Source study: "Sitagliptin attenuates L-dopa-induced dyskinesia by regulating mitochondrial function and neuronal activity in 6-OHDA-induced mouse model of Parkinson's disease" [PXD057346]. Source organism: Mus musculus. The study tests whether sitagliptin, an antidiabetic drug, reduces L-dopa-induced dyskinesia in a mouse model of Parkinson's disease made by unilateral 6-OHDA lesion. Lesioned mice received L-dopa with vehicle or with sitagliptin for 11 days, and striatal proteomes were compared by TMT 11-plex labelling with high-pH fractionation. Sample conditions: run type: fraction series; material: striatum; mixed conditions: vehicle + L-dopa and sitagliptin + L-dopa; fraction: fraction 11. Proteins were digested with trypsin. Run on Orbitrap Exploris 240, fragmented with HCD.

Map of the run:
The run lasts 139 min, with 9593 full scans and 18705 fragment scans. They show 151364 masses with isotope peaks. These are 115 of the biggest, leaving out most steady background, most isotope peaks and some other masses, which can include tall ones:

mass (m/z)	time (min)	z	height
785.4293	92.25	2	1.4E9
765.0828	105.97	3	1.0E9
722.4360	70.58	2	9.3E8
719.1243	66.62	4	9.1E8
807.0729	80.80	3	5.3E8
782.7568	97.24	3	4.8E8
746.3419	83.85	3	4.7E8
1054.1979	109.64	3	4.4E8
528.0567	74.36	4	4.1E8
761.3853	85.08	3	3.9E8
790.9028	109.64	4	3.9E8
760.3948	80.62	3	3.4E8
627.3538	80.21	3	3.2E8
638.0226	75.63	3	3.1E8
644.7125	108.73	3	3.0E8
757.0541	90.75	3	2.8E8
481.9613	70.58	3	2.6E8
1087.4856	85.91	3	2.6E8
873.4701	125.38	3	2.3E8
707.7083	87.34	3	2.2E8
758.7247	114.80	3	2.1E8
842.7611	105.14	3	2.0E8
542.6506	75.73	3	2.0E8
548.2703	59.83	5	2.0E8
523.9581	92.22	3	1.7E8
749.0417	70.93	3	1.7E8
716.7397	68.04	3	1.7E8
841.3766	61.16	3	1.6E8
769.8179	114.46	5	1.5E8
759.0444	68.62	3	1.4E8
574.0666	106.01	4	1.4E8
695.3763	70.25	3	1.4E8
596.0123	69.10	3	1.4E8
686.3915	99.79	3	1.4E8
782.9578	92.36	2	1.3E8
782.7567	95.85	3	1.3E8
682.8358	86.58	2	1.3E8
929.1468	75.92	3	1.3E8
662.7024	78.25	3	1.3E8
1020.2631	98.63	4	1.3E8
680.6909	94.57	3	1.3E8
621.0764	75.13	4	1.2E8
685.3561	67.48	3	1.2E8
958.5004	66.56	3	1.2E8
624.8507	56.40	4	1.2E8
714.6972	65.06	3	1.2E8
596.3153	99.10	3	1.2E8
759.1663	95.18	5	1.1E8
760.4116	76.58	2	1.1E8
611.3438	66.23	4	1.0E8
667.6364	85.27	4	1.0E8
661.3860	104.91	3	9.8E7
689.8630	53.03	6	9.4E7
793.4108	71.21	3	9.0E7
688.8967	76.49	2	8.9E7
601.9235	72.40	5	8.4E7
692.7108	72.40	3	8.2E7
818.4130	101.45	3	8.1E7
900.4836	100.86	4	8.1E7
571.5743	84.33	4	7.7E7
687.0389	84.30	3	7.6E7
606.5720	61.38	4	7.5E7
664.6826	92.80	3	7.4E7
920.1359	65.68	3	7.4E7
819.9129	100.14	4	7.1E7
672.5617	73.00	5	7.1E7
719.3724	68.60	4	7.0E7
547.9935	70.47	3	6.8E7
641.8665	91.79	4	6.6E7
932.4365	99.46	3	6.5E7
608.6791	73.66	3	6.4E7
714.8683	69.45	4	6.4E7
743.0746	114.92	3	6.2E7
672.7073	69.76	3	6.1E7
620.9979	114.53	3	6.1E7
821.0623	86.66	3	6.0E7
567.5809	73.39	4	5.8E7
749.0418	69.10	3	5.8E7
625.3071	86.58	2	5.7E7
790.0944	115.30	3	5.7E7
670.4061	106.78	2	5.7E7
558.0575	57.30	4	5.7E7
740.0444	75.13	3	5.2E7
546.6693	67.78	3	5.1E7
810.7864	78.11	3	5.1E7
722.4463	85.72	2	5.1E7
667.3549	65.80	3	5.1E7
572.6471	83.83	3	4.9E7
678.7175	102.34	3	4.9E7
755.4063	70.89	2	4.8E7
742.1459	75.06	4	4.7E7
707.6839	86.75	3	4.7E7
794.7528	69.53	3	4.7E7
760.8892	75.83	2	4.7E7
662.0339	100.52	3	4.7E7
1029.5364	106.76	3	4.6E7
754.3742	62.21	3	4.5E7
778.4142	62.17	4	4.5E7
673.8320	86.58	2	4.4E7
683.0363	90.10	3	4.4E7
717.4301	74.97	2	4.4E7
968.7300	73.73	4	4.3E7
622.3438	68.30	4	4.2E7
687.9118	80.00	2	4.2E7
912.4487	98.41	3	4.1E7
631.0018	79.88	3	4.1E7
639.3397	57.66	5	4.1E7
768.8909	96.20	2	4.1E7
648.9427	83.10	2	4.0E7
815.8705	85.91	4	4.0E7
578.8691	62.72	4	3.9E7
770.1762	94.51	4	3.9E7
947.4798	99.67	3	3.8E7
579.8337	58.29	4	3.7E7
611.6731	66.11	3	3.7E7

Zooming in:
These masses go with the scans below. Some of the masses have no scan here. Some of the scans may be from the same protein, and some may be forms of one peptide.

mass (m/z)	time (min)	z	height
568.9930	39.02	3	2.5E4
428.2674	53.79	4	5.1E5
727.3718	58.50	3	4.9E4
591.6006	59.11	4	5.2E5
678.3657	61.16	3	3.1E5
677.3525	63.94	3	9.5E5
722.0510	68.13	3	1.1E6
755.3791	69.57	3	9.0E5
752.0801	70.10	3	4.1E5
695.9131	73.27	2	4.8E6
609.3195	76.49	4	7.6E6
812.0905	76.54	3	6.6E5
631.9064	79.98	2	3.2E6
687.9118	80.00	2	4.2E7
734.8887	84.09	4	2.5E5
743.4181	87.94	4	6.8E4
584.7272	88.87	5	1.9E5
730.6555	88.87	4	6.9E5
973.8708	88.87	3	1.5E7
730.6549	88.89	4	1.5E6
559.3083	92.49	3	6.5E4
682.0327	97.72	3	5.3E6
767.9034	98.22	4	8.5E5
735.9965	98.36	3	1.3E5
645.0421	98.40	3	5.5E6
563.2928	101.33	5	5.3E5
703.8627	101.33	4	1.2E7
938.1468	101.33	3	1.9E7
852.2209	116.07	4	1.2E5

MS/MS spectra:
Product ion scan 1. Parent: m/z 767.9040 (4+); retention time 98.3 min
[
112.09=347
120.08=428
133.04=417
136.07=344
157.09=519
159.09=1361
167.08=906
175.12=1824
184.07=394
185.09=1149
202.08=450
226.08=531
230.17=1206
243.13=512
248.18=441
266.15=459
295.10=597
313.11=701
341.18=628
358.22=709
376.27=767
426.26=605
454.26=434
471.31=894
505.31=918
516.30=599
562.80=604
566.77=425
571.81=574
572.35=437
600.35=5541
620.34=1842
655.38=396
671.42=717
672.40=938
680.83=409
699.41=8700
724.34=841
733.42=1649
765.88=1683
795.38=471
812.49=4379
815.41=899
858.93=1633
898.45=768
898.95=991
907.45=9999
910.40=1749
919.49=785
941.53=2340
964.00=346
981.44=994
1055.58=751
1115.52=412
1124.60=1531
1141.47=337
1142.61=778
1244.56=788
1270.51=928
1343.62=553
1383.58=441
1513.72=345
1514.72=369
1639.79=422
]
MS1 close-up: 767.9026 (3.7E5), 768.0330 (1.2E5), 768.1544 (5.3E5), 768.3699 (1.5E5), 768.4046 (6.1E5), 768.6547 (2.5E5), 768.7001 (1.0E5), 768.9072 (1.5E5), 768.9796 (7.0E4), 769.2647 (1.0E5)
Likeliest peptide: (+229.16)-QLEVIENSIPSVGLVEESEDRLVER (confidence 99%)
Source protein: Nesprin-1 (Syne1, Q6ZWR6)
Fragment annotation:
907.45: y16^2+
699.41: b4
600.35: b3
812.49: b5
941.53: b6
175.12: y1
765.88: y13^2+
858.93: y15^2+
1124.60: b8-H2O
230.17: whole tag
185.09: int(PS)
898.95: y16-NH3^2+
672.40: y5
167.08: int(PS-H2O)
815.41: y14^2+
471.31: b2
1244.56: y10-NH3
1142.61: b8
898.45: y16-H2O^2+
1055.58: b7
671.42: a4
358.22: b1
341.18: int(PSVG)
516.30: y4
1343.62: y11-NH3
157.09: int(VG)
243.13: int(LE)
202.08: int(NS)
572.35: a3
454.26: int(PSVGL)
566.77: y9^2+
1115.52: y9-NH3
680.83: y11^2+
655.38: y5-NH3
184.07: int(NS-H2O)
1514.72: y13-NH3 M+1
112.09: immonium R-NH3
964.00: y17^2+
1513.72: y13-NH3
Probably co-isolated: (+229.16)-MFSEADAC(+57.02)ELWIDEK(+229.16), charge 3, m/z 768.03; its peaks: y1 376.27, y2 505.31, y3 620.34, b4 724.34, y4 733.42, b5 795.38, b6 910.40, y5 919.49, b7 981.44, b8 1141.47, b9 1270.51, b10 1383.58

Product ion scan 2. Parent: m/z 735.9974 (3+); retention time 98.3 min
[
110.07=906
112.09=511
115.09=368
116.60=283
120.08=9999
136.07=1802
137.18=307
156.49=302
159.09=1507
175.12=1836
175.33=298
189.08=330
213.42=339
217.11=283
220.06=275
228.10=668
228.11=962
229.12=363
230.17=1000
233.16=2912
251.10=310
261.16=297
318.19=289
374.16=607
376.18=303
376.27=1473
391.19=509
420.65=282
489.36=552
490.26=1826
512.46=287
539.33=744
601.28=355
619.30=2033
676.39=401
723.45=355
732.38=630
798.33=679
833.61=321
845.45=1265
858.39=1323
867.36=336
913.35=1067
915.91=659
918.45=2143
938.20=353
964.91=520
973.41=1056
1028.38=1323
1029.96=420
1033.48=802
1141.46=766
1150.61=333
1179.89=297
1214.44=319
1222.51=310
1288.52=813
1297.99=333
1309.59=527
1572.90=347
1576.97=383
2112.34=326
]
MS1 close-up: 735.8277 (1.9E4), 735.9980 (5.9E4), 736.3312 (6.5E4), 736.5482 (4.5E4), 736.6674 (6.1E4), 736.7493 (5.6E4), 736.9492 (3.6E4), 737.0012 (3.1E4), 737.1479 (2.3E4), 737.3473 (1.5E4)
Likeliest peptide: FLDDYSRFEDWLEVSER (confidence 99%)
Source protein: Nesprin-1 (Syne1, Q6ZWR6)
Fragment annotation:
120.08: immonium F
233.16: a2
918.45: y7
619.30: y5
175.12: y1
490.26: y4
136.07: immonium Y
159.09: immonium W
858.39: y13^2+
973.41: y15^2+
1288.52: b10
1033.48: y8
915.91: y14^2+
732.38: y6
374.16: y3-NH3
1309.59: y10
964.91: y15-NH3^2+
112.09: immonium R-NH3
391.19: y3
1029.96: y16^2+
229.12: int(LD)
601.28: y5-H2O
251.10: int(YS)
376.18: b3
261.16: b2

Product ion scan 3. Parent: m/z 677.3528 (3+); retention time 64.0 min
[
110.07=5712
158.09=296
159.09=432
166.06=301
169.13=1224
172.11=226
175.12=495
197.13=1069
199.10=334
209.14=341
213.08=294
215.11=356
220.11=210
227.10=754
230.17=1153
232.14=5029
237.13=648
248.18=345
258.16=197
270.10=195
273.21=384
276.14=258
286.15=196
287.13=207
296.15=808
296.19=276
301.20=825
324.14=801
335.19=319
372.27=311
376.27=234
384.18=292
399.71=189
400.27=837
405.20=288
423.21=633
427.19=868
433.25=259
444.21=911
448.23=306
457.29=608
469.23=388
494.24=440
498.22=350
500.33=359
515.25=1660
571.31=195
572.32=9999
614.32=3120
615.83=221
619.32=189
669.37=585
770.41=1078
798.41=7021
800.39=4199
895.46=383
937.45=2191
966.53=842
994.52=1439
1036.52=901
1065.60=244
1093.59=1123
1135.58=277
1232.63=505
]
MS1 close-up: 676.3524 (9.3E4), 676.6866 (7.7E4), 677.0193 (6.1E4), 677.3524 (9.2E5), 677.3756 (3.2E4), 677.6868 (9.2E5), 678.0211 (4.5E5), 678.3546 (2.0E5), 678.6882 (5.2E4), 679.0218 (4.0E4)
Likeliest peptide: (+229.16)-AVGDPEPVVHWVAPDGR (confidence 99%)
Source protein: Leucine-rich repeat and fibronectin type III domain-containing protein 1 (Lrfn1, Q2WF71)
Fragment annotation:
572.32: b4
798.41: b6
110.07: immonium H
232.14: y2
800.39: y7
614.32: y6
937.45: y8
515.25: y5
994.52: b8
169.13: int(PV-CO)
230.17: whole tag
1093.59: b9
770.41: a6
197.13: int(PV)
444.21: y4
1036.52: y9
427.19: y4-NH3
966.53: a8
400.27: b2
301.20: b1
296.15: int(HW-CO)
324.14: int(HW)
227.10: int(PE)
237.13: int(VH)
423.21: int(VHW)
457.29: b3
669.37: b5
1232.63: y11
175.12: y1
494.24: int(HWVA)
159.09: immonium W
469.23: y8^2+
273.21: a1
895.46: b7
215.11: y2-NH3
498.22: y5-NH3
209.14: int(VH-CO)
199.10: int(PE-CO)
372.27: a2
158.09: y1-NH3
213.08: int(DP)
1135.58: y10
296.19: int(PVV)
433.25: int(PVVH)
1065.60: a9
615.83: b10^2+
258.16: int(WV-CO)
286.15: int(WV)
270.10: int(GDP)
619.32: int(PVVHW)

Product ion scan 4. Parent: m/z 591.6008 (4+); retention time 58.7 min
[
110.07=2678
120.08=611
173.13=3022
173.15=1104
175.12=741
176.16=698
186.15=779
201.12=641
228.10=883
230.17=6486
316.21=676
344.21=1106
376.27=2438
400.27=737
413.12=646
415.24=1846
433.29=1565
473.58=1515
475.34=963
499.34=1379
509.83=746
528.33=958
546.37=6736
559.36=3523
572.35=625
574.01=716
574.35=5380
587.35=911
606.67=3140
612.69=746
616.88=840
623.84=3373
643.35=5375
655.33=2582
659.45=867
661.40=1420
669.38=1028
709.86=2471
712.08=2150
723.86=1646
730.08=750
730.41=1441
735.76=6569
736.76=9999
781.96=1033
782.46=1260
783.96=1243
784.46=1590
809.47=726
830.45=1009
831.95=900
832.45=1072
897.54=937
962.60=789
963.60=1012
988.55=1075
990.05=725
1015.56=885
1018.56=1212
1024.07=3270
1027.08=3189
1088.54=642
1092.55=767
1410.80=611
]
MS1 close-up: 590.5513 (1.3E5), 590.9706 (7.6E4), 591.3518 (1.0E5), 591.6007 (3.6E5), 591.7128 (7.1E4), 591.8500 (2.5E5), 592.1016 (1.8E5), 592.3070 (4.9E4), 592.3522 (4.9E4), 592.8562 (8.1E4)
Likeliest peptide: (+229.16)-NAIN(+0.98)MK(+229.16)DVK(+229.16)DLGK(+229.16) (confidence 99%)
Source protein: Synaptotagmin-1 (Syt1, P46096)
Fragment annotation:
546.37: y3
230.17: whole tag
574.35: y9^3+
643.35: b4
559.36: y6^2+
623.84: b7^2+
606.67: b10^3+
376.27: y1
415.24: b2
433.29: y2
661.40: y4
344.21: b1
528.33: b3
587.35: precursor-NH3^4+
616.88: y7^2+
509.83: y5^2+
612.69: y10^3+
316.21: a1
572.35: int(K(+229.16)DV)

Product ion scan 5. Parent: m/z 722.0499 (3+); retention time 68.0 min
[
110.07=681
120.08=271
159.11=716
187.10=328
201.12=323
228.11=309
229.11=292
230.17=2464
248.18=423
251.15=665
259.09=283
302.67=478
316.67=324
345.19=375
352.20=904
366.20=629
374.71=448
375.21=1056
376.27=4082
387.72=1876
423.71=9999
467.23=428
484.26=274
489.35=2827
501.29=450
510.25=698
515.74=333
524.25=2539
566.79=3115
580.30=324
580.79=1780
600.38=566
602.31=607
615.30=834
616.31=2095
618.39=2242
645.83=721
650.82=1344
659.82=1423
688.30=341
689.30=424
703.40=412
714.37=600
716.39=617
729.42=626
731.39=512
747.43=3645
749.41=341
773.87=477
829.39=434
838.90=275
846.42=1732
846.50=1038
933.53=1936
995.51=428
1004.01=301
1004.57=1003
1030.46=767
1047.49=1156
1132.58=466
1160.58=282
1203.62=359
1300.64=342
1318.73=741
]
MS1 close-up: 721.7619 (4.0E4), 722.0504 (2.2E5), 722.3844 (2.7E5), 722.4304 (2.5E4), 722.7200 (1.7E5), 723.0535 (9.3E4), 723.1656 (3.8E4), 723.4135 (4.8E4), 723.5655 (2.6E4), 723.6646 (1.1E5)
Likeliest peptide: (+229.16)-DRMVN(+0.98)SNLASVEELK(+229.16) (confidence 99%)
Source protein: Pyruvate dehydrogenase E1 component subunit alpha, somatic form, mitochondrial (Pdha1, P35486)
Fragment annotation:
423.71: b5^2+
376.27: y1
747.43: y4
489.35: y2
524.25: b7^2+
230.17: whole tag
618.39: y3
616.31: b9^2+
933.53: y6
580.79: b8^2+
846.42: b5
659.82: b10^2+
650.82: b10-H2O^2+
1047.49: b7
846.50: y5
1004.57: y7
615.30: b3-NH3
1030.46: b7-NH3
1318.73: y10
159.11: int(SV-CO)
251.15: b2^2+
366.20: b4^2+
729.42: y4-H2O
714.37: b4-NH3
600.38: y3-H2O
731.39: b4
773.87: b12^2+
1132.58: a8
501.29: b2
829.39: b5-NH3
467.23: b6^2+
703.40: a4
345.19: b1
1300.64: b10-H2O
515.74: b7-NH3^2+
187.10: int(SV)
316.67: b3^2+
201.12: int(VE-CO)
229.11: int(VE)
259.09: int(EE)
1160.58: b8
484.26: b2-NH3

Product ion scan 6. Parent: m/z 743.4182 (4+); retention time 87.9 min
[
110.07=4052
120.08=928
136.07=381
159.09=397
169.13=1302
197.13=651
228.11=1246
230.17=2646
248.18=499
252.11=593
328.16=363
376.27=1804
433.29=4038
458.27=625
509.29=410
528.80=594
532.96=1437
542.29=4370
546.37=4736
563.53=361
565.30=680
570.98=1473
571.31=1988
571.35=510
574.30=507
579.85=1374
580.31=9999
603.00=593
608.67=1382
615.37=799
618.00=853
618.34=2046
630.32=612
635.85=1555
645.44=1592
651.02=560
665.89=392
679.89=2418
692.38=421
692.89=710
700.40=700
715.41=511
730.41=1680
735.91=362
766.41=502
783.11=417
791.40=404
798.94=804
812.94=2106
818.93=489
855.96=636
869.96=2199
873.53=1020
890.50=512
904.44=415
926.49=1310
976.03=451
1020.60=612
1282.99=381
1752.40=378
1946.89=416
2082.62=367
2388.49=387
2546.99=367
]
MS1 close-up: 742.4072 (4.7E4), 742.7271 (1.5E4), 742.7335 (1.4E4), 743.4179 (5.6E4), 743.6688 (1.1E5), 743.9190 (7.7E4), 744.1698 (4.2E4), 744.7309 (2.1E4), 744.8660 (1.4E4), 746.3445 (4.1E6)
Likeliest peptide: (+229.16)-DLIETK(+229.16)AEEHNIVFMPVIGK(+229.16) (confidence 99%)
Source protein: Tuftelin-interacting protein 11 (Tfip11, Q9ERA6)
Fragment annotation:
580.31: b11^3+
546.37: y3
542.29: b10^3+
110.07: immonium H
433.29: y2
230.17: whole tag
679.89: b8^2+
869.96: b11^2+
812.94: b10^2+
376.27: y1
645.44: y4
579.85: b6^2+
926.49: b12^2+
169.13: int(PV-CO)
873.53: y6
120.08: immonium F
618.00: b12^3+
615.37: b7^2+
700.40: b4
197.13: int(PV)
458.27: b2
1020.60: y7
252.11: int(HN)
651.02: b13^3+
571.35: b3
976.03: b13^2+
328.16: int(MPV)

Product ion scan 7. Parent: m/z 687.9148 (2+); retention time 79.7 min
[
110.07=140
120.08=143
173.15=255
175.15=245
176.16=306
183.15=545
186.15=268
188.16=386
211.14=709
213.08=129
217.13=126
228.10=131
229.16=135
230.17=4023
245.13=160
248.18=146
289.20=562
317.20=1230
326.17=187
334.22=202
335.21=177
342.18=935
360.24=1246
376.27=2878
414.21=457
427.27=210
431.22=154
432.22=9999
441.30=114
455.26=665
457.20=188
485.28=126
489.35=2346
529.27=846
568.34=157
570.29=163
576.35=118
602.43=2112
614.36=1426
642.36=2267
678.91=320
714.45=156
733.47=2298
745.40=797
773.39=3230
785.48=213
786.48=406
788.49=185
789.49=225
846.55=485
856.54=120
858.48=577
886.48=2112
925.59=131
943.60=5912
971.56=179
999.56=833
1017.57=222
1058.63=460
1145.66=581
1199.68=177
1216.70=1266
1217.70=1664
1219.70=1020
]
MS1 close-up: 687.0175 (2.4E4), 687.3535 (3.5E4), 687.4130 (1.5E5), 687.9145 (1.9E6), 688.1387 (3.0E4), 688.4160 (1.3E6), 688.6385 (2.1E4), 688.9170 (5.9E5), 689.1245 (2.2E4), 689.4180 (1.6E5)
Likeliest peptide: (+229.16)-SDPIMLLK(+229.16) (confidence 99%)
Source protein: Pyruvate dehydrogenase E1 component subunit alpha, somatic form, mitochondrial (Pdha1, P35486)
Fragment annotation:
432.22: b2
943.60: y6
230.17: whole tag
773.39: b5
376.27: y1
489.35: y2
733.47: y4
642.36: b4
602.43: y3
886.48: b6
614.36: a4
317.20: b1
342.18: int(PIM)
529.27: b3
999.56: b7
745.40: a5
211.14: int(PI)
455.26: int(PIML)
858.48: a6
289.20: a1
183.15: int(PI-CO)
846.55: y5
1058.63: y7
414.21: b2-H2O
678.91: precursor-H2O^2+
457.20: int(DPIM)
326.17: int(DPI)
971.56: a7
245.13: int(IM)
568.34: int(PIMLL)
213.08: int(DP)
217.13: int(IM-CO)

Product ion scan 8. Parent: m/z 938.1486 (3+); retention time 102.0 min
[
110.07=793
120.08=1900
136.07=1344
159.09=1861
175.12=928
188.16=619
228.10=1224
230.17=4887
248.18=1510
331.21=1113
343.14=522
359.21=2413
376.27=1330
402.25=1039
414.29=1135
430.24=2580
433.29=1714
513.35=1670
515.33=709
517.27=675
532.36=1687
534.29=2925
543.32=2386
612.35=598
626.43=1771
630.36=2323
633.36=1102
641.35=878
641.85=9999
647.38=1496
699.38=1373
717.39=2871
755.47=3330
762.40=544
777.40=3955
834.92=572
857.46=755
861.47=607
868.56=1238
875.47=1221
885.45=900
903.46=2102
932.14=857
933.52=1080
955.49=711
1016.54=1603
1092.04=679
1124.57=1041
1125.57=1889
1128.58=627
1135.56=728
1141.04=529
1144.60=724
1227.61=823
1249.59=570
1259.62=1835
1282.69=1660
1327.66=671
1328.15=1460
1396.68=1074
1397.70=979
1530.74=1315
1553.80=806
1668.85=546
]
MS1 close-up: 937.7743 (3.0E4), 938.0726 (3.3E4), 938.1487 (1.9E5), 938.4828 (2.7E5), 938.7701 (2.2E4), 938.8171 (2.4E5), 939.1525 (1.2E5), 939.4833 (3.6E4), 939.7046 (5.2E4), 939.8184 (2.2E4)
Likeliest peptide: (+229.16)-EALSSWLQDGVDGFQFRDVGK(+229.16) (confidence 99%)
Source protein: Amino acid transporter heavy chain SLC3A2 (Slc3a2, P10852)
Fragment annotation:
641.85: y9^2+
230.17: whole tag
777.40: y12^2+
717.39: b5
430.24: b2
359.21: b1
543.32: b3
630.36: b4
903.46: b6
120.08: immonium F
159.09: immonium W
1259.62: b9
433.29: y2
532.36: y3
1282.69: y9
1016.54: b7
647.38: y4
699.38: b5-H2O
376.27: y1
1530.74: b12
875.47: a6
331.21: a1
933.52: y6-NH3
402.25: y5^2+
1397.70: b11-H2O
885.45: b6-H2O
932.14: precursor-H2O^3+
1227.61: y20^2+
1553.80: y12
1135.56: y18^2+
1144.60: b8
955.49: y15^2+
515.33: a3
1092.04: y17^2+
612.35: b4-H2O
834.92: y13^2+
1141.04: b18^2+

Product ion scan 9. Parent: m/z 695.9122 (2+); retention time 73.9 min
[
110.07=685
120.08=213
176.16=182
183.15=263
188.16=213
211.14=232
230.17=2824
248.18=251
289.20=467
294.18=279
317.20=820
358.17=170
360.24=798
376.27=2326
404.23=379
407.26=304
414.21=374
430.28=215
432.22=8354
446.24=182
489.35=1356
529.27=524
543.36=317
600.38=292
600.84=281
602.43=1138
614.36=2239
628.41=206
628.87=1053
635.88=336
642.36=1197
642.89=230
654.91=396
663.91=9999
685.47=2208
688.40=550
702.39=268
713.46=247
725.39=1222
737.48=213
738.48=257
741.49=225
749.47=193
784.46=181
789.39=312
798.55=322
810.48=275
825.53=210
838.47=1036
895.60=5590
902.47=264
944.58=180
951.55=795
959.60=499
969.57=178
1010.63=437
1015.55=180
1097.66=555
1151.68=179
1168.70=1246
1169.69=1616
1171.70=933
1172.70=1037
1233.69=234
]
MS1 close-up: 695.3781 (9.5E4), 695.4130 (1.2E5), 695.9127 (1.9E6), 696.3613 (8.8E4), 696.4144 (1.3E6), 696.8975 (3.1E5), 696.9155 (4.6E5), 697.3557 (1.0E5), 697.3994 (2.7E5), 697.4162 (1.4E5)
Relative to scan 7, this peptide measures about 15.99 Da heavier. The peaks in common include that scan's b1, b2, b3, b4, y1, y2 and y3. Moved by the same mass: that scan's b5 to 789.39, b6 to 902.47, b7 to 1015.55, y4 to 749.47, y6 to 959.60.
Likeliest peptide: (+229.16)-SDPIM(+15.99)LLK(+229.16) (confidence 99%)
Source protein: Pyruvate dehydrogenase E1 component subunit alpha, somatic form, mitochondrial (Pdha1, P35486)
Fragment annotation:
663.91: precursor-CH4SO^2+
432.22: b2
895.60: y6-CH4SO
230.17: whole tag
376.27: y1
614.36: a4
685.47: y4-CH4SO
489.35: y2
725.39: b5-CH4SO
642.36: b4
602.43: y3
838.47: b6-CH4SO
317.20: b1
951.55: b7-CH4SO
529.27: b3
959.60: y6
289.20: a1
1010.63: y7-CH4SO
404.23: a2
414.21: b2-H2O
798.55: y5-CH4SO
789.39: b5
902.47: b6
749.47: y4
1015.55: b7
358.17: int(PIM(+15.99))

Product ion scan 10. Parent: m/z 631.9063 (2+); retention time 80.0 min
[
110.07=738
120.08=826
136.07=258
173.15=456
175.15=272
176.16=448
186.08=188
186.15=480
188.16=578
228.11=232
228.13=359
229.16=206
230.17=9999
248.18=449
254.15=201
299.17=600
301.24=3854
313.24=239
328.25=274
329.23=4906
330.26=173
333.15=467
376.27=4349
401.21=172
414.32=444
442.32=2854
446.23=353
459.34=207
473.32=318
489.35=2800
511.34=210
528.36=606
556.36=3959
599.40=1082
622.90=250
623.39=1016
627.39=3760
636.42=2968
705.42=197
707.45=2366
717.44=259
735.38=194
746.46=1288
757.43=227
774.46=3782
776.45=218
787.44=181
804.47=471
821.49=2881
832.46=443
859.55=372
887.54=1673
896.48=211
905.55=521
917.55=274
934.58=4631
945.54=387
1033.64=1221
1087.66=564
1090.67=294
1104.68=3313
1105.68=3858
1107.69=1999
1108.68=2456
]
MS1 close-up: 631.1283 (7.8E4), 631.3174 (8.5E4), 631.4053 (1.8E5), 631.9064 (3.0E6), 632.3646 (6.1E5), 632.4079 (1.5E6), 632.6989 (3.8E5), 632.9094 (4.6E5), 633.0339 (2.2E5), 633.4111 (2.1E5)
Likeliest peptide: (+229.16)-VLNAFLK(+229.16) (confidence 99%)
Source protein: Nesprin-1 (Syne1, Q6ZWR6)
Fragment annotation:
230.17: whole tag
329.23: b1
934.58: y6
376.27: y1
556.36: b3
301.24: a1
774.46: b5
627.39: b4
636.42: y3
821.49: y5
442.32: b2
489.35: y2
707.45: y4
887.54: b6
746.46: a5
599.40: a4
623.39: precursor-NH3^2+
120.08: immonium F
528.36: a3
299.17: int(LNA)
804.47: y5-NH3
333.15: int(NAF)
414.32: a2
859.55: a6
228.13: int(LN)
446.23: int(LNAF)
917.55: y6-NH3
622.90: precursor-H2O^2+
757.43: b5-NH3
186.08: int(NA)

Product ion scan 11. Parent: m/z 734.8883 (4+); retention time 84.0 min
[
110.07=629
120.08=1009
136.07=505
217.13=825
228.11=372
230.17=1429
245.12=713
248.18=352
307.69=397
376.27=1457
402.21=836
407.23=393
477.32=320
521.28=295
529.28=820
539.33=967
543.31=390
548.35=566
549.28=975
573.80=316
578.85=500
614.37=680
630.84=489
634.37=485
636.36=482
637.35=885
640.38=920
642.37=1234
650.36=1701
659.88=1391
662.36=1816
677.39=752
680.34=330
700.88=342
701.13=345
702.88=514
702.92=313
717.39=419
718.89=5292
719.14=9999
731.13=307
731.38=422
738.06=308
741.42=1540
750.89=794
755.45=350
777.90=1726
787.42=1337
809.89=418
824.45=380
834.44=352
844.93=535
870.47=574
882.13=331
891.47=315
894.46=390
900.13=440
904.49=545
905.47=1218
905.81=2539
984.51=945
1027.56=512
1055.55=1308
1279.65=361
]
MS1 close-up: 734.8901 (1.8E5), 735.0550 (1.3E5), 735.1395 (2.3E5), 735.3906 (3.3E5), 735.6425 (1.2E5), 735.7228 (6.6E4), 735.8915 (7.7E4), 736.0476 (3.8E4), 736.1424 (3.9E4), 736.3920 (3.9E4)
Likeliest peptide: (+229.16)-GDFIPGLRVDGM(+15.99)DILC(+57.02)VREATK(+229.16) (confidence 99%)
Source protein: Pyruvate dehydrogenase E1 component subunit alpha, somatic form, mitochondrial (Pdha1, P35486)
Fragment annotation:
719.14: precursor-CH4SO^4+ M+1
718.89: precursor-CH4SO^4+
662.36: b4
650.36: b10^2+
376.27: y1
230.17: whole tag
659.88: y9^2+
120.08: immonium F
549.28: b3
402.21: b2
529.28: int(LC(+57.02)VR)
677.39: y4
548.35: y3
634.37: a4
717.39: y10^2+
809.89: b13^2+
543.31: b8^2+
477.32: y2
521.28: a3

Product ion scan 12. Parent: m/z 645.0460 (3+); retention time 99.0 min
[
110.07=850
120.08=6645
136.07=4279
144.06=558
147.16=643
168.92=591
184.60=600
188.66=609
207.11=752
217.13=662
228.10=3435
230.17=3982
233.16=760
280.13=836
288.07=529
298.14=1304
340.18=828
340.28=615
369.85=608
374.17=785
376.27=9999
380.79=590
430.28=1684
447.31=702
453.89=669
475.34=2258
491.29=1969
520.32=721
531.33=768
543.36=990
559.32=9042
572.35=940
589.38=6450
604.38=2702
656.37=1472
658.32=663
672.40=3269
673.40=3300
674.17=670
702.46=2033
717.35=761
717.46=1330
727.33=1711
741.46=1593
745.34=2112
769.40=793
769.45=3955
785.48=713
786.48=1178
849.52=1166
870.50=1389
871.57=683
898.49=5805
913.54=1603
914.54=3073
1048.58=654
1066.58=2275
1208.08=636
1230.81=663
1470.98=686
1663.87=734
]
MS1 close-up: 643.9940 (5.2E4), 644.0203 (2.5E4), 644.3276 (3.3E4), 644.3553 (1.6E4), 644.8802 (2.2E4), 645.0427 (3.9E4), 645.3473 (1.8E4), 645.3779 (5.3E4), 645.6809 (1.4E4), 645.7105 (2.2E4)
Likeliest peptide: (+229.16)-LSEPLEVSFINVK(+229.16) (confidence 99%)
Source protein: Nesprin-1 (Syne1, Q6ZWR6)
Fragment annotation:
376.27: y1
559.32: b3
120.08: immonium F
589.38: y3
898.49: b6
230.17: whole tag
769.45: b5
1066.58: b8-H2O
475.34: y2
702.46: y4
430.28: b2
741.46: a5
656.37: b4
870.50: a6
849.52: y5
572.35: y3-NH3
340.18: int(EPL)
531.33: a3

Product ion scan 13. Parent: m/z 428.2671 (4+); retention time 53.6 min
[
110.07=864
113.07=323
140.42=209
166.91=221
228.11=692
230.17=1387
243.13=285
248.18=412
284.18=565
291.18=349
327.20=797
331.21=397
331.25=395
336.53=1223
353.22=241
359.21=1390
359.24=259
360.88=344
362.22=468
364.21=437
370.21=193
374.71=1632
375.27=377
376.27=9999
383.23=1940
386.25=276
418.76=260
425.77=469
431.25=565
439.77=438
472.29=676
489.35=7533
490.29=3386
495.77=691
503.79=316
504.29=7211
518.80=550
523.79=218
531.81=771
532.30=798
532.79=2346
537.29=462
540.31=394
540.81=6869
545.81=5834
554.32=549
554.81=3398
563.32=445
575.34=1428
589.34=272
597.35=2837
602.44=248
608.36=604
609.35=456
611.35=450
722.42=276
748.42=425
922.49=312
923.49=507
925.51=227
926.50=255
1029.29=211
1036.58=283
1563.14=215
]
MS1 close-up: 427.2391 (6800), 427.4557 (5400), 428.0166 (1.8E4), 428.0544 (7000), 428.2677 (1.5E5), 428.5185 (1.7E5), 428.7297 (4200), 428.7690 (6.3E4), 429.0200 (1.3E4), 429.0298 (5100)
Likeliest peptide: (+229.16)-ELHRLETILK(+229.16) (confidence 99%)
Source protein: Nesprin-1 (Syne1, Q6ZWR6)
Fragment annotation:
376.27: y1
489.35: y2
504.29: b6^2+
545.81: b7-H2O^2+
554.81: b7^2+
383.23: b4^2+
374.71: b4-NH3^2+
359.21: b1
230.17: whole tag
336.53: b6^3+
110.07: immonium H
495.77: b6-NH3^2+
472.29: b2
431.25: b5-NH3^2+
609.35: b3
611.35: b8^2+
439.77: b5^2+
748.42: b4-NH3
331.21: a1
243.13: int(LE)
359.24: y1-NH3
602.44: y3
370.21: b7^3+

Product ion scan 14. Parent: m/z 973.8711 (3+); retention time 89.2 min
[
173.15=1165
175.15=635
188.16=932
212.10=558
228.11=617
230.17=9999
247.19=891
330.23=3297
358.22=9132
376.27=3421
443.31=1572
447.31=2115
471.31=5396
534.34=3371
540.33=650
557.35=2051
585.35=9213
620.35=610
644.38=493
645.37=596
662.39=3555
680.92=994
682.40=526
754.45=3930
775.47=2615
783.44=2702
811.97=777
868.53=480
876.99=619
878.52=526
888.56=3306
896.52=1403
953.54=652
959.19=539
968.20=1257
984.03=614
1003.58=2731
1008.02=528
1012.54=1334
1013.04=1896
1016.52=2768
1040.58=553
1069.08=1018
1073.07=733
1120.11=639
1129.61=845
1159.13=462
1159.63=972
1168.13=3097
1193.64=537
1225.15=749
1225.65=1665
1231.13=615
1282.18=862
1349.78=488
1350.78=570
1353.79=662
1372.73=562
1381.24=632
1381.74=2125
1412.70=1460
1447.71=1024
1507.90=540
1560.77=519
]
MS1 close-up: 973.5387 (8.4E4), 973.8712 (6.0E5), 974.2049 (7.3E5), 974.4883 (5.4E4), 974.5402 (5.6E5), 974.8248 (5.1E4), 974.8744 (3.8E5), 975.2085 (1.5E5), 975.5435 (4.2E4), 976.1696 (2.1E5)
Likeliest peptide: (+229.16)-QINPTLGSQEDFK(+229.16)DLLQSAK(+229.16) (confidence 99%)
Source protein: Amino acid transporter heavy chain SLC3A2 (Slc3a2, P10852)
Fragment annotation:
230.17: whole tag
585.35: b3
358.22: b1
471.31: b2
754.45: y9^2+
662.39: y4
376.27: y1
534.34: y3
888.56: y6
330.23: a1
1168.13: y17^2+
1016.52: b14^2+
1003.58: y7
783.44: b5
775.47: y5
447.31: y2
557.35: a3
1013.04: y14^2+ M+1
1225.65: y18^2+ M+1
443.31: a2
1412.70: b11
896.52: b6
1012.54: y14^2+
968.20: precursor-NH3^3+
1069.08: y15^2+
680.92: y8^2+
1159.63: y17-NH3^2+
1129.61: b16^2+
811.97: y10^2+
1225.15: y18^2+
1073.07: b15^2+
953.54: b7
984.03: y13^2+
620.35: int(DFK(+229.16))
645.37: y4-NH3
212.10: int(NP)
1040.58: b8
1507.90: y9
1193.64: b17^2+
1008.02: b14-NH3^2+
682.40: b4
878.52: b6-H2O
644.38: y4-H2O
868.53: a6
1159.13: y17-H2O^2+

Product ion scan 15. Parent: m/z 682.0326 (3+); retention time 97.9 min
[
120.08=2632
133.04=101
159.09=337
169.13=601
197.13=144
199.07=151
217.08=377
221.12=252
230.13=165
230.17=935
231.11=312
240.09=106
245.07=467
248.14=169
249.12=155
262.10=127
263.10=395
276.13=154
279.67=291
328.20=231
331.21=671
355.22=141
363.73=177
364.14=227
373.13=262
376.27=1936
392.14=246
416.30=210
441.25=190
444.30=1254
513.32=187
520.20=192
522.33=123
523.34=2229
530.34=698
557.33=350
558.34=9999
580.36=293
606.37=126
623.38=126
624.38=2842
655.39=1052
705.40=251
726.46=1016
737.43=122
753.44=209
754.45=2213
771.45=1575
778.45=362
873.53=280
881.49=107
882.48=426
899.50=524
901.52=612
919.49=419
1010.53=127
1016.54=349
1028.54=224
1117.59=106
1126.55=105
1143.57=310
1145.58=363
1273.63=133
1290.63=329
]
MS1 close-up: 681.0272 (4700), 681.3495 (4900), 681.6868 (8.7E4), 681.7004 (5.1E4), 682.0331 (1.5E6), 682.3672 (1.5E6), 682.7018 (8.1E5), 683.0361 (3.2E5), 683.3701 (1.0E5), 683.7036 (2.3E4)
Likeliest peptide: (+229.16)-TLNPVFN(+0.98)EQFTFK(+229.16) (confidence 99%)
Source protein: Synaptotagmin-1 (Syt1, P46096)
Fragment annotation:
558.34: b3
624.38: y3
120.08: immonium F
523.34: y2
754.45: b5
376.27: y1
771.45: y4
444.30: b2
655.39: b4
726.46: a5
230.17: whole tag
530.34: a3
331.21: b1
901.52: b6
169.13: int(PV-CO)
899.50: y5
245.07: int(N(+0.98)E)
882.48: y5-NH3
263.10: int(FN(+0.98))
217.08: int(N(+0.98)E-CO)
1145.58: b8
1016.54: b7
1290.63: y8
231.11: int(FT-H2O)
1143.57: y7
873.53: a6
373.13: int(N(+0.98)EQ)
221.12: int(FT-CO)
392.14: int(FN(+0.98)E)
1028.54: y6
416.30: a2
753.44: y4-H2O
520.20: int(FN(+0.98)EQ)
441.25: y5-H2O^2+
248.14: int(QF-CO)
249.12: int(FT)
276.13: int(QF)
197.13: int(PV)
1010.53: y6-H2O
606.37: y3-H2O
737.43: b5-NH3
881.49: y5-H2O
1117.59: a8
1126.55: y7-NH3

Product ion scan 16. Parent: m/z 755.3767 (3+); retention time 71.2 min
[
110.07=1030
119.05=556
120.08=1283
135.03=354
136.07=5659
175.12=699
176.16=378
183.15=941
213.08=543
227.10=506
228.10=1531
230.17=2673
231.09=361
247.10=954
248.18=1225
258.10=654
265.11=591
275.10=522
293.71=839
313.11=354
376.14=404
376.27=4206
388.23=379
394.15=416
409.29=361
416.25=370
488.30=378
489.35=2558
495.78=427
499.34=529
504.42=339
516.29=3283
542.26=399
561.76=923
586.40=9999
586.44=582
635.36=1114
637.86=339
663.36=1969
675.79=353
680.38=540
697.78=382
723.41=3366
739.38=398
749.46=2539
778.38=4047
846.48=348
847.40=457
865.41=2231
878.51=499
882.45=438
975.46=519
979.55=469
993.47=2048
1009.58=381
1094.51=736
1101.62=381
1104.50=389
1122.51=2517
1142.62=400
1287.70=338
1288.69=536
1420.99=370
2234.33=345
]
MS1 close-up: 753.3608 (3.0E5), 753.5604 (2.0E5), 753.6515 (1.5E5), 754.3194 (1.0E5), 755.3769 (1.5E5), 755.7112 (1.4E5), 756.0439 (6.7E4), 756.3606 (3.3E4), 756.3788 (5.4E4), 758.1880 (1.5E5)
Likeliest peptide: (+229.16)-TGQFDSQEYTEYPLK(+229.16) (confidence 99%)
Source protein: MAM domain-containing glycosylphosphatidylinositol anchor protein 2 (Mdga2, P60755)
Fragment annotation:
586.40: y3
136.07: immonium Y
376.27: y1
778.38: b5
516.29: b3
230.17: whole tag
489.35: y2
749.46: y4
1122.51: b8
865.41: b6
993.47: b7
663.36: b4
120.08: immonium F
635.36: a4
247.10: int(YT-H2O)
293.71: y3^2+
1094.51: a8
258.10: int(QE)
265.11: int(YT)
213.08: int(TE-H2O)
975.46: b7-H2O
878.51: y5
979.55: y6
847.40: b6-H2O
394.15: int(EYT)
376.14: int(EYT-H2O)
1142.62: y7
1104.50: b8-H2O
388.23: b2
488.30: a3
231.09: int(TE)

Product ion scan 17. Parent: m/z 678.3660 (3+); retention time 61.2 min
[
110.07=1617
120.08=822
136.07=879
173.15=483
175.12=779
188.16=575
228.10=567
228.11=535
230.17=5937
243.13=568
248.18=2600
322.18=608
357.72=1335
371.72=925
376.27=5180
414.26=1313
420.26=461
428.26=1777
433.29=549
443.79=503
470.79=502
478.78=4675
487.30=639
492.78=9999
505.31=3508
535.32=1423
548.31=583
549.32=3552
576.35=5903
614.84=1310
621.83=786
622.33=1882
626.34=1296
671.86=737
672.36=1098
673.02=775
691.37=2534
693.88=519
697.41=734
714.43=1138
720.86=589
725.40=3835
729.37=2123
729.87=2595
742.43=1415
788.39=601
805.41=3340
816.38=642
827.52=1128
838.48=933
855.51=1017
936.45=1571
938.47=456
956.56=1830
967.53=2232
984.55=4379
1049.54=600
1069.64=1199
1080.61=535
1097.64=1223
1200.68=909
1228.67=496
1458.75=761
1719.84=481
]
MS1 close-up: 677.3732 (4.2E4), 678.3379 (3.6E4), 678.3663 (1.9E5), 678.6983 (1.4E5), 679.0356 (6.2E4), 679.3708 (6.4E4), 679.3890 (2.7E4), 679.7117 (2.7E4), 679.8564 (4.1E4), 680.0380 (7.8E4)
Likeliest peptide: (+229.16)-AREGVIELMNDAEK(+229.16) (confidence 99%)
Source protein: Nesprin-1 (Syne1, Q6ZWR6)
Fragment annotation:
492.78: b7^2+
230.17: whole tag
576.35: y3
376.27: y1
984.55: b7
725.40: b5-NH3
549.32: b8^2+
505.31: y2
805.41: y5
729.87: b11^2+ M+1
691.37: y4
967.53: b7-NH3
729.37: b11^2+
956.56: a7
428.26: b6^2+
936.45: y6
742.43: b5
614.84: b9^2+
626.34: b4-NH3
1097.64: b8
1069.64: a8
714.43: a5
827.52: a6
672.36: precursor-H2O^3+
855.51: b6
838.48: b6-NH3
371.72: b5^2+
1200.68: a9
671.86: b10^2+
487.30: y2-H2O
322.18: b4^2+
788.39: y5-NH3
1049.54: y7
720.86: b11-NH3^2+
243.13: int(IE)
1080.61: b8-NH3
1228.67: b9

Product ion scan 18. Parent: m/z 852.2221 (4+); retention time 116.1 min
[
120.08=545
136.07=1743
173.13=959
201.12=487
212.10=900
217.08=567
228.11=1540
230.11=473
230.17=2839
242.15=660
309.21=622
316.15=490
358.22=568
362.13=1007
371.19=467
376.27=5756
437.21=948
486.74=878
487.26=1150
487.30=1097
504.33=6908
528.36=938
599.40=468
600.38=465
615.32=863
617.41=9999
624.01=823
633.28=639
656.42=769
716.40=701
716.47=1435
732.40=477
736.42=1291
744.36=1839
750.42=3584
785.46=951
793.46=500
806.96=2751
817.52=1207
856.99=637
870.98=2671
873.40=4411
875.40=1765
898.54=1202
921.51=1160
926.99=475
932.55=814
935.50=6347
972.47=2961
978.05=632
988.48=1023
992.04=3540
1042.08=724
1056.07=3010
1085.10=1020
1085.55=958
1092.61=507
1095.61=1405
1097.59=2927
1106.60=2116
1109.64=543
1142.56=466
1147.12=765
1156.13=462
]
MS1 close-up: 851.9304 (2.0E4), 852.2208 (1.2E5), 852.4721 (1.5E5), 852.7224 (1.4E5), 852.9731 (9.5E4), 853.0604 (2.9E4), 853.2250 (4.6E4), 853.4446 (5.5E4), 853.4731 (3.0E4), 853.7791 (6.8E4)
Likeliest peptide: (+229.16)-QEQEEVLGK(+229.16)LQELQTVYDTVLQK(+229.16) (confidence 99%)
Source protein: Nesprin-1 (Syne1, Q6ZWR6)
Fragment annotation:
617.41: y3
504.33: y2
935.50: b12^2+
376.27: y1
873.40: b5
750.42: b9^2+
992.04: b13^2+
1056.07: b14^2+
972.47: b6
1097.59: b15-H2O^2+
230.17: whole tag
806.96: b10^2+
870.98: b11^2+
1106.60: b15^2+
744.36: b4
136.07: immonium Y
716.47: y4
1095.61: y7
817.52: y5
487.26: b2
487.30: y2-NH3
173.13: int(TV-CO)
1085.55: b7
528.36: int(LGK(+229.16))
212.10: int(QT-H2O)
615.32: b3
932.55: y6
656.42: int(GK(+229.16)LQ)
1147.12: b16-H2O^2+
242.15: int(LQ)
309.21: y3^2+
358.22: b1
217.08: int(DT)
316.15: int(DTV)
201.12: int(TV)
926.99: b12-NH3^2+
230.11: int(QT)
599.40: y3-H2O
371.19: int(LQE)
1142.56: b8
600.38: y3-NH3
1156.13: b16^2+

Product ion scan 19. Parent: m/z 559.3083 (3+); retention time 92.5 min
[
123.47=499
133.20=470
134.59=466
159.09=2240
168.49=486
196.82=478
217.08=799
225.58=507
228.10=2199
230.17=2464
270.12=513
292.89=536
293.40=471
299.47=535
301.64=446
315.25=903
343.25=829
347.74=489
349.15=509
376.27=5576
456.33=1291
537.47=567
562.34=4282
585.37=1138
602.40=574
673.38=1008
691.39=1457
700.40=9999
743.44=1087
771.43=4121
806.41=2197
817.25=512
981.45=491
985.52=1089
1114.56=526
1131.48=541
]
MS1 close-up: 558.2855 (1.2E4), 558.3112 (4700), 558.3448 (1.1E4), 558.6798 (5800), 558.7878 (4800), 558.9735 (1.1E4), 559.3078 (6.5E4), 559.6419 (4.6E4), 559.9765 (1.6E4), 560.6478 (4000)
Likeliest peptide: (+229.16)-ILEDAVDEWK(+229.16) (confidence 99%)
Source protein: Nesprin-1 (Syne1, Q6ZWR6)
Fragment annotation:
700.40: b4
376.27: y1
562.34: y2
771.43: b5
230.17: whole tag
159.09: immonium W
806.41: y4
691.39: y3
456.33: b2
585.37: b3
985.52: b7
743.44: a5
673.38: y3-H2O
315.25: a1
343.25: b1
1114.56: b8

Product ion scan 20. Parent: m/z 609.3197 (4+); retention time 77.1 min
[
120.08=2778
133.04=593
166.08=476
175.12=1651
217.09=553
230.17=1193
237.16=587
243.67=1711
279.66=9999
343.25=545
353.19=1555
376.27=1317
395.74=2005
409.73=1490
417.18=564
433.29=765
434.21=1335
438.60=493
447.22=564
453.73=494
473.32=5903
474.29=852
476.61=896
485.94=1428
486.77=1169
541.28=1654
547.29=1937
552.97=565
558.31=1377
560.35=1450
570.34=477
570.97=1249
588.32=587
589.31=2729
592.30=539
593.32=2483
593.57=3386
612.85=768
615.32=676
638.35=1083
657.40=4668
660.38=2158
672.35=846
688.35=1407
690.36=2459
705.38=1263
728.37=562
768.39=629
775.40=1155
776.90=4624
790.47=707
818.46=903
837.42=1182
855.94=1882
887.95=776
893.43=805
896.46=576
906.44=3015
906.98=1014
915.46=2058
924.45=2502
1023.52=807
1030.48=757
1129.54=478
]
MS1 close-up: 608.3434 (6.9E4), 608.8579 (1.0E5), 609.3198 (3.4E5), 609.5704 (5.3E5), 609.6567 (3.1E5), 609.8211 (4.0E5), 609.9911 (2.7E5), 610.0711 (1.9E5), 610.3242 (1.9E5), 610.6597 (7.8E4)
Likeliest peptide: (+229.16)-RGDFIPGLRVDGM(+15.99)DILC(+57.02)VR (confidence 99%)
Source protein: Pyruvate dehydrogenase E1 component subunit alpha, somatic form, mitochondrial (Pdha1, P35486)
Fragment annotation:
279.66: b3^2+
593.57: precursor-CH4SO^4+ M+1
120.08: immonium F
593.32: precursor-CH4SO^4+
660.38: y5
915.46: y8-CH4SO
547.29: y4
541.28: b3-NH3
175.12: y1
353.19: b4^2+
409.73: b5^2+
485.94: b11^3+
688.35: b4-NH3
558.31: b3
434.21: y3
705.38: b4
230.17: whole tag
486.77: b7^2+
775.40: y6
638.35: int(PGLRVD)
818.46: b5
887.95: b14^2+
612.85: b9-NH3^2+
1030.48: y9-CH4SO
790.47: a5
133.04: immonium C(cam)
417.18: y3-NH3
592.30: b14^3+
1129.54: y10-CH4SO

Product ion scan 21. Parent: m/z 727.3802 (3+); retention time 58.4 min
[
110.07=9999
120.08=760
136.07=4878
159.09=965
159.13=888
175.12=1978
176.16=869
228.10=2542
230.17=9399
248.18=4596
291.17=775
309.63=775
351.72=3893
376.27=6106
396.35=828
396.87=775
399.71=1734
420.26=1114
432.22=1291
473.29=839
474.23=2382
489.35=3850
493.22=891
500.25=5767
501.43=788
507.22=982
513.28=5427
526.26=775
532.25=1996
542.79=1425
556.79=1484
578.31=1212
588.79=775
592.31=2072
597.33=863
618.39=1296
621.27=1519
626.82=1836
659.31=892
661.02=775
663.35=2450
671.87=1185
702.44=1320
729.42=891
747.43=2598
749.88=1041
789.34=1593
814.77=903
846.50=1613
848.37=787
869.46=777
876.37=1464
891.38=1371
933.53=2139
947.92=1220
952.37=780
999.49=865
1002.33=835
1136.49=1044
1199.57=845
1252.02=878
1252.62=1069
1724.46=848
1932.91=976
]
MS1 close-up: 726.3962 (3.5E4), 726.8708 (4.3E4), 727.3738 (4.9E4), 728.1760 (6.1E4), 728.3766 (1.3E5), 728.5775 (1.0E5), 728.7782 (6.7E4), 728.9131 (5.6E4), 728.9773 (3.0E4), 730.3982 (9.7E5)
Likeliest peptide: (+229.16)-DRM(+15.99)VNSN(+0.98)LASVEELK(+229.16) (confidence 50%) / (+229.16)-DRM(+15.99)VN(+0.98)SNLASVEELK(+229.16) (confidence 45%)
These differ only in where the modification sits.
Source protein: Pyruvate dehydrogenase E1 component subunit alpha, somatic form, mitochondrial (Pdha1, P35486)
Fragment annotation (first sequence):
230.17: whole tag
376.27: y1
489.35: y2
747.43: y4
933.53: y6
532.25: b7^2+
846.50: y5
618.39: y3
659.31: b10-NH3^2+
729.42: y4-H2O
999.49: b7-CH4SO
588.79: b8^2+

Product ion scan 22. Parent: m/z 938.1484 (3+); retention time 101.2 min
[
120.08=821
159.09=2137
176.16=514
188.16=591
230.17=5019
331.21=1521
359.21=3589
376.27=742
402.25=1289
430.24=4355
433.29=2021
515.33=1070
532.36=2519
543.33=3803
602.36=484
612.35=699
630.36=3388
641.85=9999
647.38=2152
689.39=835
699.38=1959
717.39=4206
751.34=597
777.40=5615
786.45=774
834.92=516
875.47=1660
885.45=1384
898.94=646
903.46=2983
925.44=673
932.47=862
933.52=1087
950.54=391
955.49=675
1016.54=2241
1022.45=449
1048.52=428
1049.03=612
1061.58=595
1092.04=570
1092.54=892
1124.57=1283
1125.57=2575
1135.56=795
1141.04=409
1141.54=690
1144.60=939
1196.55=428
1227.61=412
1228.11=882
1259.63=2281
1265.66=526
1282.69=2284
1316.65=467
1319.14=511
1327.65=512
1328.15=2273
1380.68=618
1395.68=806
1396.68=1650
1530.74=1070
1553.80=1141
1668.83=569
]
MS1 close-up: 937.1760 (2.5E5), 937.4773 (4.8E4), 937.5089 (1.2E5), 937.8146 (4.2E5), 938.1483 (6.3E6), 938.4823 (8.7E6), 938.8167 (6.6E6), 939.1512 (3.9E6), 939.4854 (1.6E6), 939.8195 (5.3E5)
Same precursor as scan 8. Recurring here: that scan's y9^2+, y12, y12^2+, y13^2+, y15^2+, y17^2+, y18^2+ and y20^2+.
Likeliest peptide: (+229.16)-EALSSWLQDGVDGFQFRDVGK(+229.16) (confidence 99%)
Source protein: Amino acid transporter heavy chain SLC3A2 (Slc3a2, P10852)
Fragment annotation:
641.85: y9^2+
777.40: y12^2+
230.17: whole tag
430.24: b2
717.39: b5
543.33: b3
359.21: b1
630.36: b4
903.46: b6
532.36: y3
1282.69: y9
1259.63: b9
1016.54: b7
647.38: y4
159.09: immonium W
433.29: y2
699.38: b5-H2O
875.47: a6
331.21: a1
885.45: b6-H2O
402.25: y5^2+
1553.80: y12
933.52: y6-NH3
515.33: a3
1530.74: b12
1144.60: b8
1092.54: y17^2+ M+1
1228.11: y20^2+ M+1
932.47: precursor-NH3^3+
689.39: a5
120.08: immonium F
1135.56: y18^2+
786.45: y5-NH3
376.27: y1
612.35: b4-H2O
1141.54: b18^2+ M+1
955.49: y15^2+
898.94: y14^2+
1380.68: y10-NH3
1049.03: y16^2+ M+1
1061.58: y7-NH3
1092.04: y17^2+
1668.83: y13
1265.66: y9-NH3
834.92: y13^2+
602.36: a4
1316.65: b10
1048.52: y16^2+
1227.61: y20^2+
1141.04: b18^2+
950.54: y6

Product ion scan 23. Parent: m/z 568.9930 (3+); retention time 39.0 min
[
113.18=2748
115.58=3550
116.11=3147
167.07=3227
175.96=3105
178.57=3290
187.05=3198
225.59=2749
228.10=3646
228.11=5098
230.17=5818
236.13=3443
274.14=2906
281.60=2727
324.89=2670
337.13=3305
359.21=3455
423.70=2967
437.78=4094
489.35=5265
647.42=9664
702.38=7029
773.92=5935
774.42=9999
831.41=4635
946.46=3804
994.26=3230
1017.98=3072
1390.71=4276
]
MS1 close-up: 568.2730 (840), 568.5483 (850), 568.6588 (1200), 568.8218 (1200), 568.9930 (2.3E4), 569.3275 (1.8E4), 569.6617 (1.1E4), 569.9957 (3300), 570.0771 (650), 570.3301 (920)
Likeliest peptide: (+229.16)-EITEEARGTLK(+229.16) (confidence 99%)
Source protein: Nesprin-1 (Syne1, Q6ZWR6)
Fragment annotation:
647.42: y4
702.38: b4
230.17: whole tag
489.35: y2
831.41: b5
437.78: y6^2+
359.21: b1

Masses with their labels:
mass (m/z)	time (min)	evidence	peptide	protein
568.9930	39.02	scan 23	(+229.16)-EITEEARGTLK(+229.16)	Syne1
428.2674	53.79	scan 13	(+229.16)-ELHRLETILK(+229.16)	Syne1
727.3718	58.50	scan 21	(+229.16)-DRM(+15.99)VNSN(+0.98)LASVEELK(+229.16) (site uncertain)	Pdha1
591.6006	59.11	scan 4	(+229.16)-NAIN(+0.98)MK(+229.16)DVK(+229.16)DLGK(+229.16)	Syt1
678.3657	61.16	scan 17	(+229.16)-AREGVIELMNDAEK(+229.16)	Syne1
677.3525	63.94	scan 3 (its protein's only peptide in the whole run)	(+229.16)-AVGDPEPVVHWVAPDGR	Lrfn1 (rests on one peptide)
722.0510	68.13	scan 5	(+229.16)-DRMVN(+0.98)SNLASVEELK(+229.16)	Pdha1
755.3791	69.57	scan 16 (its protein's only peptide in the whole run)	(+229.16)-TGQFDSQEYTEYPLK(+229.16)	Mdga2 (rests on one peptide)
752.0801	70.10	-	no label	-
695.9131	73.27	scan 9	(+229.16)-SDPIM(+15.99)LLK(+229.16)	Pdha1
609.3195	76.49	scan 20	(+229.16)-RGDFIPGLRVDGM(+15.99)DILC(+57.02)VR	Pdha1
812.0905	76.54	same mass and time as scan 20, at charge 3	(+229.16)-RGDFIPGLRVDGM(+15.99)DILC(+57.02)VR	Pdha1
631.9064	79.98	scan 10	(+229.16)-VLNAFLK(+229.16)	Syne1
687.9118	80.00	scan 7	(+229.16)-SDPIMLLK(+229.16)	Pdha1
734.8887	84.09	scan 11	(+229.16)-GDFIPGLRVDGM(+15.99)DILC(+57.02)VREATK(+229.16)	Pdha1
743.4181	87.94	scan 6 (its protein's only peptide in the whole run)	(+229.16)-DLIETK(+229.16)AEEHNIVFMPVIGK(+229.16)	Tfip11 (rests on one peptide)
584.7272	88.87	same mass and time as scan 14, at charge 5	(+229.16)-QINPTLGSQEDFK(+229.16)DLLQSAK(+229.16)	Slc3a2
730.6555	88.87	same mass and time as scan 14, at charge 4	(+229.16)-QINPTLGSQEDFK(+229.16)DLLQSAK(+229.16)	Slc3a2
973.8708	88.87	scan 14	(+229.16)-QINPTLGSQEDFK(+229.16)DLLQSAK(+229.16)	Slc3a2
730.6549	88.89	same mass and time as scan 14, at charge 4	(+229.16)-QINPTLGSQEDFK(+229.16)DLLQSAK(+229.16)	Slc3a2
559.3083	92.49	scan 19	(+229.16)-ILEDAVDEWK(+229.16)	Syne1
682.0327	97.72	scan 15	(+229.16)-TLNPVFN(+0.98)EQFTFK(+229.16)	Syt1
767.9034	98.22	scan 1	(+229.16)-QLEVIENSIPSVGLVEESEDRLVER	Syne1
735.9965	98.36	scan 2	FLDDYSRFEDWLEVSER	Syne1
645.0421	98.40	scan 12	(+229.16)-LSEPLEVSFINVK(+229.16)	Syne1
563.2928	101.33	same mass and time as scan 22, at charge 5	(+229.16)-EALSSWLQDGVDGFQFRDVGK(+229.16)	Slc3a2
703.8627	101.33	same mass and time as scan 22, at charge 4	(+229.16)-EALSSWLQDGVDGFQFRDVGK(+229.16)	Slc3a2
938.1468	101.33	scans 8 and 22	(+229.16)-EALSSWLQDGVDGFQFRDVGK(+229.16)	Slc3a2
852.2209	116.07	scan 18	(+229.16)-QEQEEVLGK(+229.16)LQELQTVYDTVLQK(+229.16)	Syne1

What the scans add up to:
- Scans 1, 2, 10, 12, 13, 17, 18, 19 and 23: 9 peptides of Nesprin-1 (Syne1, Q6ZWR6). These scans cover residues 731-743, 974-980, 2288-2298, 4525-4547, 5107-5120, 5203-5212, 6707-6731, 6789-6798 and 8007-8023 of its 8799 residues.
- Scans 4 and 15: 2 peptides of Synaptotagmin-1 (Syt1, P46096). These scans cover residues 99-111 and 201-213 of its 421 residues.
- Scans 5, 7, 9, 11, 20 and 21: 4 peptides of Pyruvate dehydrogenase E1 component subunit alpha, somatic form, mitochondrial (Pdha1, P35486). These scans cover residues 245-267 and 314-336 of its 390 residues.
- Scans 8, 14 and 22: 2 peptides of Amino acid transporter heavy chain SLC3A2 (Slc3a2, P10852). These scans cover residues 172-191 and 226-246 of its 526 residues.